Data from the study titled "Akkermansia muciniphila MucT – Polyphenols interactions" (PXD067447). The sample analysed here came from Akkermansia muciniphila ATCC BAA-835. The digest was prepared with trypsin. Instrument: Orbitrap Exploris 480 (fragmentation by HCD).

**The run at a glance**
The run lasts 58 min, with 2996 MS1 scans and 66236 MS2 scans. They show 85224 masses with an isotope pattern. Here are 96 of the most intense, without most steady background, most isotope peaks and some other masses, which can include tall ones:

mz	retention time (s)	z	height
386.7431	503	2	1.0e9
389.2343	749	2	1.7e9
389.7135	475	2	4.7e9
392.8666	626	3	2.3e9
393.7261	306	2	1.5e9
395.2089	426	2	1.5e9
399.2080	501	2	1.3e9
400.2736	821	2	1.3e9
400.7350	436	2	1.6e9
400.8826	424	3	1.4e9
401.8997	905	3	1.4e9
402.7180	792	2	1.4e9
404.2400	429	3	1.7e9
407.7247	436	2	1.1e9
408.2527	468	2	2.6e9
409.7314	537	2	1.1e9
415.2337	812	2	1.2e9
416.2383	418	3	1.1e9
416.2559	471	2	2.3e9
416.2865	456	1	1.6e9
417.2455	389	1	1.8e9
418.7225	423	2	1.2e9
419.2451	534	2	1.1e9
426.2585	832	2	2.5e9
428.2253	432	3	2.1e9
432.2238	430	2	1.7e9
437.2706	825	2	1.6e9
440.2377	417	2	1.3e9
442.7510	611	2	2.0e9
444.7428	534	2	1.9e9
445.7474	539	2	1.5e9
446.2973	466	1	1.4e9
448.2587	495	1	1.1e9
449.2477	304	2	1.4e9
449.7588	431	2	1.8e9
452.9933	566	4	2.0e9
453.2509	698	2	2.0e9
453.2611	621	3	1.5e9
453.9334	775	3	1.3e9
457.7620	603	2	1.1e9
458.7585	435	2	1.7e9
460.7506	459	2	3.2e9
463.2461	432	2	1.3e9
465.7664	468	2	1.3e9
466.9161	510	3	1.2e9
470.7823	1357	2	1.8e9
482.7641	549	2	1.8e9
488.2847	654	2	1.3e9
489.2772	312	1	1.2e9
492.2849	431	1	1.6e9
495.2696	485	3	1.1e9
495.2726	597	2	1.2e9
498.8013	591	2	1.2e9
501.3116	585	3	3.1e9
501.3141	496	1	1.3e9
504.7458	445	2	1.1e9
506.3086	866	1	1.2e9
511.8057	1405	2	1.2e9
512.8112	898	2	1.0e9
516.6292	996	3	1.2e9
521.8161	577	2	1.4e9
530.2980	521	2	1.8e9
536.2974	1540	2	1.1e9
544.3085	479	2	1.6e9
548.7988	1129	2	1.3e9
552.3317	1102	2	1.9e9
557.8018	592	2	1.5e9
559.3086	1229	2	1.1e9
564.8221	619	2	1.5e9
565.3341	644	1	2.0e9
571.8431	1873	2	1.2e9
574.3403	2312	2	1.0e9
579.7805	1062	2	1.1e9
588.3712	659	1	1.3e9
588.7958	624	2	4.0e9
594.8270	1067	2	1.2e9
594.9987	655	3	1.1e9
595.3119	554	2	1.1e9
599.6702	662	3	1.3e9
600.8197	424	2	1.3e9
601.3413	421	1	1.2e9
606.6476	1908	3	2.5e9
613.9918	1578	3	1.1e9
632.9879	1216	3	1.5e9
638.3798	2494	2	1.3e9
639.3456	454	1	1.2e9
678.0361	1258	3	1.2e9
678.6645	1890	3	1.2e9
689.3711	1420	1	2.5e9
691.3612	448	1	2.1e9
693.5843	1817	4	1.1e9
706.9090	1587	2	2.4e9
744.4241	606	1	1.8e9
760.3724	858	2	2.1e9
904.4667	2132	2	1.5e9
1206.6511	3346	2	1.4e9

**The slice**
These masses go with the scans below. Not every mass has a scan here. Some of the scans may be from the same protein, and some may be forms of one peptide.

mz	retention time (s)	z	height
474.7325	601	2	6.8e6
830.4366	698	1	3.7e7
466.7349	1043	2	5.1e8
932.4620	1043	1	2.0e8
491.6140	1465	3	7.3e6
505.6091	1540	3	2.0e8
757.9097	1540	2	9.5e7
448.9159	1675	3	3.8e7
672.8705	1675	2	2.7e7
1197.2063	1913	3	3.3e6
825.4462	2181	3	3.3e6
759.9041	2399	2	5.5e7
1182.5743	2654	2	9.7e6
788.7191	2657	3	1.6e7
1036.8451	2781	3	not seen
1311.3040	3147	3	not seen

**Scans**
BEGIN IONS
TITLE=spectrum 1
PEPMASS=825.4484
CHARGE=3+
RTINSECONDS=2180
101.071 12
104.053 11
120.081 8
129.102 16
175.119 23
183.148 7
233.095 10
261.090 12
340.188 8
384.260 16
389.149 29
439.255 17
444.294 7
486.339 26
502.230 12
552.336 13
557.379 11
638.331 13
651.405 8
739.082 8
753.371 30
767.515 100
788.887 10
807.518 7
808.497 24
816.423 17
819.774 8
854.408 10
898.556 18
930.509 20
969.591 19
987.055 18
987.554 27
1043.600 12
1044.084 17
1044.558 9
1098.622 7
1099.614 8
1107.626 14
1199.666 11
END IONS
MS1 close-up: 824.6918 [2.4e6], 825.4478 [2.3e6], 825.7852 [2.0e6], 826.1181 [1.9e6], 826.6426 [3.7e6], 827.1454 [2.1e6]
Peak annotations:
y(1): 175.119
y(4): 444.294
y(5): 557.379
y(7): 767.515
y(7)^2: 384.260
y(8): 898.556
y(9): 969.591
y(10): 1098.622
y(11): 1199.666
y(17)^2: 930.509
y(18)^2: 987.055
y(19)^2: 1043.600
y(20)^2: 1107.626
b(2): 261.090
b(3): 389.149
b(4): 502.230
b(11)^2: 638.331
b(13)^2: 753.371
b(14)^2: 788.887
b(15)^2: 854.408
a(2): 233.095
prec-NH3^3: 819.774
Q immonium: 101.071
M immonium: 104.053
F immonium: 120.081
y(18)^2 isotope: 987.554
Candidates, best first:
- MEQILGRKFGDTEAMPLLVAVR, 0.99
Source protein: Pyruvate, phosphate dikinase (Amuc_1974, B2UNS1)

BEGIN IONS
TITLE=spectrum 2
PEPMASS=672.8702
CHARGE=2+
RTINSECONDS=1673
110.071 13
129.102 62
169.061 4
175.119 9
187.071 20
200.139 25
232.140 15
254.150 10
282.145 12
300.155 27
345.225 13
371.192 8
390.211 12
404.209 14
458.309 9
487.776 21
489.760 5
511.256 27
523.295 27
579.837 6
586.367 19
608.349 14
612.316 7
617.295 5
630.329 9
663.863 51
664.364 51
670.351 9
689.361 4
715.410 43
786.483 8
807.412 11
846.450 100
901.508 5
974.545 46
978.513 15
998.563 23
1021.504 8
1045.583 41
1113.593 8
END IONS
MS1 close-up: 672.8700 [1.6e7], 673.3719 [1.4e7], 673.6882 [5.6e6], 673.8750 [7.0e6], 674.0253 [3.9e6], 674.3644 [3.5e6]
Peak annotations:
y(1): 175.119
y(2): 232.140
y(3): 345.225
y(4): 458.309
y(5): 586.367
y(6): 715.410
y(7): 846.450
y(8): 974.545
y(8)^2: 487.776
y(9): 1045.583
y(9)^2: 523.295
y(10)^2: 579.837
y(11)^2: 608.349
b(2): 187.071
b(3): 300.155
b(4): 371.192
b(6): 630.329
b(10): 1113.593
b(2)-H2O: 169.061
b(3)-H2O: 282.145
b(6)-H2O: 612.316
prec-H2O^2: 663.863
AK internal: 200.139
prec-H2O^2 isotope: 664.364
Candidates, best first:
- EGIAKMEQILGR, 0.99
Source protein: Pyruvate, phosphate dikinase (Amuc_1974, B2UNS1)
Further peaks fit a co-eluting peptide: GVERIDHVDPDITLNGLR, charge 3, m/z 673.69; its peaks: b(6) 670.351, y(7) 786.483, b(7) 807.412, y(8) 901.508, y(9) 998.563, b(9) 1021.504

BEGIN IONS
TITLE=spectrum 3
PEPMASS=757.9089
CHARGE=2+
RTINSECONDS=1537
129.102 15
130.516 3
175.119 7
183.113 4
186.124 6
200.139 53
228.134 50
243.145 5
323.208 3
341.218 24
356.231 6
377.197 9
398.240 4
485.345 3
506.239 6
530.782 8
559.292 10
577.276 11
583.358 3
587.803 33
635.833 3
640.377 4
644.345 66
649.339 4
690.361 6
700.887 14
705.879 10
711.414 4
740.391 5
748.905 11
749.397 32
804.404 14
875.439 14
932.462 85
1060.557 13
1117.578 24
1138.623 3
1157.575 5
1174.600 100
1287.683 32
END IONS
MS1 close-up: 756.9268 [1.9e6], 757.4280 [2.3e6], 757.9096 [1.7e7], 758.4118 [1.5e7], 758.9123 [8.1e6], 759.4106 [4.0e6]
Peak annotations:
y(1): 175.119
y(3): 377.197
y(4): 506.239
y(5): 577.276
y(6): 690.361
y(7): 804.404
y(8): 875.439
y(9): 932.462
y(10): 1060.557
y(10)^2: 530.782
y(11): 1117.578
y(11)^2: 559.292
y(12): 1174.600
y(12)^2: 587.803
y(13): 1287.683
y(13)^2: 644.345
y(14)^2: 700.887
b(2): 228.134
b(3): 341.218
b(4): 398.240
b(6): 583.358
b(7): 640.377
b(8): 711.414
b(12): 1138.623
y(12)-NH3: 1157.575
y(13)-NH3^2: 635.833
b(3)-H2O: 323.208
a(2): 200.139
prec-H2O^2: 748.905
prec-NH3^2: 749.397
GK internal: 186.124
GGK internal: 243.145
LGGK internal: 356.231
Candidates, best first:
- NLLGGKGANLAEMAR, 0.99
Source protein: Pyruvate, phosphate dikinase (Amuc_1974, B2UNS1)

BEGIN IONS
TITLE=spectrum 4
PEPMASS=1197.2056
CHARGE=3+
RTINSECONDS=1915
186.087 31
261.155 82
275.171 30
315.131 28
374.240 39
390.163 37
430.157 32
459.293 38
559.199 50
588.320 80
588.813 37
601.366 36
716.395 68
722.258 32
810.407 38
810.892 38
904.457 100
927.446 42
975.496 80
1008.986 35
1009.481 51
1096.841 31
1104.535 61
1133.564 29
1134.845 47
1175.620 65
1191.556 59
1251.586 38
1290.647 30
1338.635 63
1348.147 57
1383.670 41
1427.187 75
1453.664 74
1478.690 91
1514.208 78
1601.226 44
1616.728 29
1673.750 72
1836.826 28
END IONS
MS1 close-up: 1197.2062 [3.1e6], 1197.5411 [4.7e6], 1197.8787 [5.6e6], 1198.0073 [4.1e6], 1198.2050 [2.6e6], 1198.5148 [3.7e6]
Peak annotations:
y(3): 261.155
y(4): 374.240
y(6): 601.366
y(12): 1175.620
y(12)^2: 588.320
y(13): 1290.647
y(20)^2: 927.446
y(21)^2: 1008.986
b(4): 390.163
y(27)-H2O^2: 1338.635
y(21)^2 isotope: 1009.481
Candidates, best first:
- STNSC(pam)ACSASTDKFVYSFGGGSADGNGSMKNLLGGK, 0.30
Source protein: Pyruvate, phosphate dikinase (Amuc_1974, B2UNS1), if the peptide is right

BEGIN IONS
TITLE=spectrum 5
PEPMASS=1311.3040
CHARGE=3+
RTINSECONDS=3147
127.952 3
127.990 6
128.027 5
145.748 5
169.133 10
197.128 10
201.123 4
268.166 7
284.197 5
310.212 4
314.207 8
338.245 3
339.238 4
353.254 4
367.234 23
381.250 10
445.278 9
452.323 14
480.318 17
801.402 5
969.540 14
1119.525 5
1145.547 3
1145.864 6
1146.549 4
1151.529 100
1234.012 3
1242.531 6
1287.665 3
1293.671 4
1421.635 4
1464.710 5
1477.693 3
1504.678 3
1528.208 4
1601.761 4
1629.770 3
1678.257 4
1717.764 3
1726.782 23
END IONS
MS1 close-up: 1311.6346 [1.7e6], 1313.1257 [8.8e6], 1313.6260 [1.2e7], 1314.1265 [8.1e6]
Peak annotations:
y(4): 445.278
y(9): 969.540
y(13): 1464.710
y(14): 1601.761
y(14)^2: 801.402
y(28)^2: 1629.770
y(29)^2: 1678.257
y(30)^2: 1726.782
b(3): 284.197
b(4): 381.250
b(5): 480.318
y(30)-H2O^2: 1717.764
a(4): 353.254
a(5): 452.323
GLP internal: 268.166
LPV internal: 310.212
GLPV internal: 367.234
Candidates, best first:
- IGLPVPPGFTITTEVCTYYYDHGC(pam)TYPAQLDAQVK, 0.35
Source protein: Pyruvate, phosphate dikinase (Amuc_1974, B2UNS1), if the peptide is right

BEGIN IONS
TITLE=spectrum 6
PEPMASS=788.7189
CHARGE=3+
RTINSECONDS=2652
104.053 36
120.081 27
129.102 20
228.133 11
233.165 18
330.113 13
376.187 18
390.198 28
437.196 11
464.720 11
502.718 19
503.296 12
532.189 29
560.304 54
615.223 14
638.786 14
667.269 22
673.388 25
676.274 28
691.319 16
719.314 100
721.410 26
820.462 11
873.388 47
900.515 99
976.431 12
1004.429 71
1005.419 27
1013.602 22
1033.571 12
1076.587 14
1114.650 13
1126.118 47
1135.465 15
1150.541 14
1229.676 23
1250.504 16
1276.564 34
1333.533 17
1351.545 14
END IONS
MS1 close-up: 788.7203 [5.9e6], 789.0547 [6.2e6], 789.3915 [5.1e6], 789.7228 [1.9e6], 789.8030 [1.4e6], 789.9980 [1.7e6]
Peak annotations:
y(3): 390.198
y(5): 560.304
y(6): 673.388
y(8): 900.515
y(9): 1013.602
y(10): 1114.650
y(11): 1229.676
b(7): 719.314
b(9): 873.388
b(9)^2: 437.196
b(10): 1004.429
b(10)^2: 502.718
b(11): 1135.465
b(12): 1250.504
b(13): 1351.545
b(13)^2: 676.274
y(1)-H2O: 129.102
b(13)-H2O: 1333.533
b(13)-H2O^2: 667.269
a(7): 691.319
a(10): 976.431
LN internal: 228.133
PGMMD internal: 532.189
M immonium: 104.053
Candidates, best first:
- SGARESMPGMMDTILNLGLNEK, 0.90
Source protein: Pyruvate, phosphate dikinase (Amuc_1974, B2UNS1)

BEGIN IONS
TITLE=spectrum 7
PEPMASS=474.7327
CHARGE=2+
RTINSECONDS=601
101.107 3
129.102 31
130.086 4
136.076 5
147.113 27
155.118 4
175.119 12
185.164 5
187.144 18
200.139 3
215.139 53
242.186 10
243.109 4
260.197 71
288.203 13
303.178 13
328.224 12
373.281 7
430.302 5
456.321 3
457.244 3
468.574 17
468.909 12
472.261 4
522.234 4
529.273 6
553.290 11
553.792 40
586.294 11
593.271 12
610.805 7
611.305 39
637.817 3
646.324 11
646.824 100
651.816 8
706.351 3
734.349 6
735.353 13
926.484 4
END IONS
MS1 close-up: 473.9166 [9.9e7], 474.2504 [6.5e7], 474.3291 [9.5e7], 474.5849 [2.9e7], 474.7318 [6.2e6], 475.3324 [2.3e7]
Peak annotations:
y(1): 175.119
y(4): 522.234
y(5): 593.271
y(6): 706.351
b(3): 243.109
y(5)-CH4SO: 529.273
Candidates, best first:
- GANLAEM(ox)AR, 0.90
Source protein: Pyruvate, phosphate dikinase (Amuc_1974, B2UNS1)

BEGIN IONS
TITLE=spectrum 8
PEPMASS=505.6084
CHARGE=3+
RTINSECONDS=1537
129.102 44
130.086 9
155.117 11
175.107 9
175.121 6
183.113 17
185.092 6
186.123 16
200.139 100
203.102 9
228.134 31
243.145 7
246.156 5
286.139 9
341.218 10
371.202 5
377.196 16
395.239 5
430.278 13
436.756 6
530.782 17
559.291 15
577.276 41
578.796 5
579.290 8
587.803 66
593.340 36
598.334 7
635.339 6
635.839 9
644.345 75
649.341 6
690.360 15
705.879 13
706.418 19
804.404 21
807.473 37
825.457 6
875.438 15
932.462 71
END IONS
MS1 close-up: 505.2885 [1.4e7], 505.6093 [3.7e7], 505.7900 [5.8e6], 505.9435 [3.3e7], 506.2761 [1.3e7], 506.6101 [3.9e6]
The same neutral mass as scan 3, in a different charge state and at about the same time. The peaks in common include that scan's y(6), y(7), y(8), y(9), y(10)^2, y(11)^2, y(12)^2 and y(13)^2.
Peak annotations:
y(1): 175.121
y(2): 246.156
y(3): 377.196
y(5): 577.276
y(6): 690.360
y(7): 804.404
y(8): 875.438
y(9): 932.462
y(10)^2: 530.782
y(11)^2: 559.291
y(12)^2: 587.803
y(13)^2: 644.345
b(2): 228.134
b(3): 341.218
b(9): 825.457
b(13)^2: 635.339
y(12)-H2O^2: 578.796
y(12)-NH3^2: 579.290
a(2): 200.139
GK internal: 186.123
GGK internal: 243.145
KGAN internal: 371.202
b(13)^2 isotope: 635.839
Candidates, best first:
- NLLGGKGANLAEMAR, 0.99
Source protein: Pyruvate, phosphate dikinase (Amuc_1974, B2UNS1)

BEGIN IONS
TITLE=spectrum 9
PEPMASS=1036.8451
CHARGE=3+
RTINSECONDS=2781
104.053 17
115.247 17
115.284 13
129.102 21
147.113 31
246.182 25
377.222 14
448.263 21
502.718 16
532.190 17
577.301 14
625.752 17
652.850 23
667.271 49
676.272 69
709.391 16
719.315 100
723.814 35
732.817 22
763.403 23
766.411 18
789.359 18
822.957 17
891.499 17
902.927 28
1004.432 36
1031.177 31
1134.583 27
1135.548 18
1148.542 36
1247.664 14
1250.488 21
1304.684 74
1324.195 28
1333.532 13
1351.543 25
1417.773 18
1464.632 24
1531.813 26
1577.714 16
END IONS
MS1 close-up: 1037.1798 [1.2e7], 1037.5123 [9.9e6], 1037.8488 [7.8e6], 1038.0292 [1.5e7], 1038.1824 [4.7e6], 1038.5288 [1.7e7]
Against scan 6, the neutral mass is about 744.38 Da heavier. The peaks in common include that scan's b(7), b(10), b(10)^2, b(12), b(13) and b(13)^2. Shifted by that mass: scan 6's y(3) to 1134.583 (y(10) here), y(5) to 1304.684 (y(12) here), y(6) to 1417.773 (y(13) here).
Peak annotations:
y(1): 147.113
y(2): 246.182
y(3): 377.222
y(4): 448.263
y(5): 577.301
y(7): 763.403
y(8): 891.499
y(10): 1134.583
y(11): 1247.664
y(12): 1304.684
y(12)^2: 652.850
y(13): 1417.773
y(13)^2: 709.391
y(14): 1531.813
y(14)^2: 766.411
y(15)^2: 822.957
b(7): 719.315
b(10): 1004.432
b(10)^2: 502.718
b(12): 1250.488
b(12)^2: 625.752
b(13): 1351.543
b(13)^2: 676.272
b(14): 1464.632
b(14)^2: 732.817
b(15): 1577.714
b(15)^2: 789.359
b(17)^2: 902.927
y(1)-H2O: 129.102
b(13)-H2O: 1333.532
b(13)-H2O^2: 667.271
b(14)-H2O^2: 723.814
prec-NH3^3: 1031.177
PGMMD internal: 532.190
M immonium: 104.053
Candidates, best first:
- SGARESMPGMMDTILNLGLNEKSVEAMVK, 0.99
Source protein: Pyruvate, phosphate dikinase (Amuc_1974, B2UNS1)

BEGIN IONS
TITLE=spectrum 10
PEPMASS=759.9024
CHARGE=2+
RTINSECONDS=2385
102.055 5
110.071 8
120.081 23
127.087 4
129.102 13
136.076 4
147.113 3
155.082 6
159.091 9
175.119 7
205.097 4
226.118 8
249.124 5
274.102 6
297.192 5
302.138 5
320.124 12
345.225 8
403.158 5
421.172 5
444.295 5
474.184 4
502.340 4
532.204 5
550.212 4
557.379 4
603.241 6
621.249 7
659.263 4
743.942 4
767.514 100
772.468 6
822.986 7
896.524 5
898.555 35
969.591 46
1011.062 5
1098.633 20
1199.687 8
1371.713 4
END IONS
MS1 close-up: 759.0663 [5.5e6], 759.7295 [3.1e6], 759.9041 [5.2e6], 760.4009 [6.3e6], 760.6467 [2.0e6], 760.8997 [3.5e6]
Relative to scan 1, this peptide measures about 955.53 Da lighter. Recurring here: that scan's y(1), y(4), y(5), y(7), y(8), y(9), y(10) and y(11).
Peak annotations:
y(1): 175.119
y(3): 345.225
y(4): 444.295
y(5): 557.379
y(7): 767.514
y(8): 898.555
y(9): 969.591
y(10): 1098.633
y(11): 1199.687
b(2): 205.097
b(3): 320.124
b(4): 421.172
b(5): 550.212
b(6): 621.249
b(4)-H2O: 403.158
b(5)-H2O: 532.204
b(6)-H2O: 603.241
GDT internal: 274.102
E immonium: 102.055
F immonium: 120.081
Candidates, best first:
- FGDTEAMPLLVAVR, 0.99
Source protein: Pyruvate, phosphate dikinase (Amuc_1974, B2UNS1)

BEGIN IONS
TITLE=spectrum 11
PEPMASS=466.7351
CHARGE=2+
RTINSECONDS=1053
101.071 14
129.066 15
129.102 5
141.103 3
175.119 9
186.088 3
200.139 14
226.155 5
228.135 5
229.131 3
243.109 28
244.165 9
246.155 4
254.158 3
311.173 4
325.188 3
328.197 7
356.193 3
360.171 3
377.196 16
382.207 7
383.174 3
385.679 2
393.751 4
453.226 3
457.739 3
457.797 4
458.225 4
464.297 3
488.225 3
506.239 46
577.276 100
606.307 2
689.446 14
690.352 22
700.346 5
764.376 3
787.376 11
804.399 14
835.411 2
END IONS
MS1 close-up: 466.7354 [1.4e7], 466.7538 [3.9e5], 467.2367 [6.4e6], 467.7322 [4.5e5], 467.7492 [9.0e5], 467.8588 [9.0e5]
Compared with scan 7, this peptide measures about 16.00 Da lighter. Recurring here: that scan's b(3) and y(1). Moved by the same mass: scan 7's y(4) to 506.239, y(5) to 577.276.
Peak annotations:
y(1): 175.119
y(2): 246.155
y(3): 377.196
y(4): 506.239
y(5): 577.276
y(7): 804.399
b(2): 129.066
b(3): 243.109
b(4): 356.193
y(2)-NH3: 229.131
y(3)-NH3: 360.171
y(4)-H2O: 488.225
y(7)-NH3: 787.376
a(2): 101.071
a(4): 328.197
prec-NH3^2: 458.225
AN internal: 186.088
NL-CO internal: 200.139
NL internal: 228.135
Candidates, best first:
- GANLAEMAR, 0.99
Source protein: Pyruvate, phosphate dikinase (Amuc_1974, B2UNS1)

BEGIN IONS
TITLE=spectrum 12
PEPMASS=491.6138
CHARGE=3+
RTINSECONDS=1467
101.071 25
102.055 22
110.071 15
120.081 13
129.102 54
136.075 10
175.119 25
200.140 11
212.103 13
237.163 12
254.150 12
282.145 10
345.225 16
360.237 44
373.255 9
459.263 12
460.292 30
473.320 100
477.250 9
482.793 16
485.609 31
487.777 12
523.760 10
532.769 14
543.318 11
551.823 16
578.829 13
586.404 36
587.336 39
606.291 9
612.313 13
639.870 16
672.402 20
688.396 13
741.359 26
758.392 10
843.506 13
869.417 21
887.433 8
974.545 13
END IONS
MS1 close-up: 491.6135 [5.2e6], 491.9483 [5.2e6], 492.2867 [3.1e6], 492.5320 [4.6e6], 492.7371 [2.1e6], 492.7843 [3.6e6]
Relative to scan 2, the neutral mass is about 128.09 Da heavier. Moved by the same mass: that scan's y(2) to 360.237 (y(3) here), y(3) to 473.320 (y(4) here), y(4) to 586.404 (y(5) here), y(6) to 843.506 (y(7) here), y(7) to 974.545 (y(8) here).
Peak annotations:
y(3): 360.237
y(4): 473.320
y(4)^2: 237.163
y(5): 586.404
y(7): 843.506
y(8): 974.545
y(8)^2: 487.777
y(9)^2: 551.823
y(12)^2: 672.402
b(8): 887.433
y(1)-H2O: 129.102
y(10)-NH3^2: 578.829
b(3)-H2O: 282.145
b(6)-H2O: 612.313
b(7)-H2O: 741.359
b(8)-H2O: 869.417
a(1): 102.055
prec-H2O^3: 485.609
AK internal: 200.140
Q immonium: 101.071
Candidates, best first:
- EGIAKMEQILGRK, 0.99
Source protein: Pyruvate, phosphate dikinase (Amuc_1974, B2UNS1)

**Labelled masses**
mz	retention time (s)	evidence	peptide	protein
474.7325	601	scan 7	GANLAEM(ox)AR	Pyruvate, phosphate dikinase (B2UNS1)
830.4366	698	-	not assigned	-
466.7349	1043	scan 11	GANLAEMAR	Pyruvate, phosphate dikinase (B2UNS1)
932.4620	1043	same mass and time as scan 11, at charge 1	GANLAEMAR	Pyruvate, phosphate dikinase (B2UNS1)
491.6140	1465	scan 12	EGIAKMEQILGRK	Pyruvate, phosphate dikinase (B2UNS1)
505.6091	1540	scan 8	NLLGGKGANLAEMAR	Pyruvate, phosphate dikinase (B2UNS1)
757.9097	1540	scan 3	NLLGGKGANLAEMAR	Pyruvate, phosphate dikinase (B2UNS1)
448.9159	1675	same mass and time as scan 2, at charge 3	EGIAKMEQILGR	Pyruvate, phosphate dikinase (B2UNS1)
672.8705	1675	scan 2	EGIAKMEQILGR	Pyruvate, phosphate dikinase (B2UNS1)
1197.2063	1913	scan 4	STNSC(pam)ACSASTDKFVYSFGGGSADGNGSMKNLLGGK (only a guess)	Pyruvate, phosphate dikinase (B2UNS1), if the peptide is right
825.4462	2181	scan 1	MEQILGRKFGDTEAMPLLVAVR	Pyruvate, phosphate dikinase (B2UNS1)
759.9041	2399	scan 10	FGDTEAMPLLVAVR	Pyruvate, phosphate dikinase (B2UNS1)
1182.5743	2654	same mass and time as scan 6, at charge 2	SGARESMPGMMDTILNLGLNEK	Pyruvate, phosphate dikinase (B2UNS1)
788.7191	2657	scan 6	SGARESMPGMMDTILNLGLNEK	Pyruvate, phosphate dikinase (B2UNS1)
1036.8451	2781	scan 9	SGARESMPGMMDTILNLGLNEKSVEAMVK	Pyruvate, phosphate dikinase (B2UNS1)
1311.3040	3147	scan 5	IGLPVPPGFTITTEVCTYYYDHGC(pam)TYPAQLDAQVK (only a guess)	Pyruvate, phosphate dikinase (B2UNS1), if the peptide is right

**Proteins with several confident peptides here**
- Scans 1, 2, 3, 6, 7, 8, 9, 10, 11 and 12: 8 peptides of Pyruvate, phosphate dikinase (Amuc_1974, B2UNS1). These scans cover residues 32-46 and 82-137 of its 914 residues. Scans 4 and 5 may belong here too.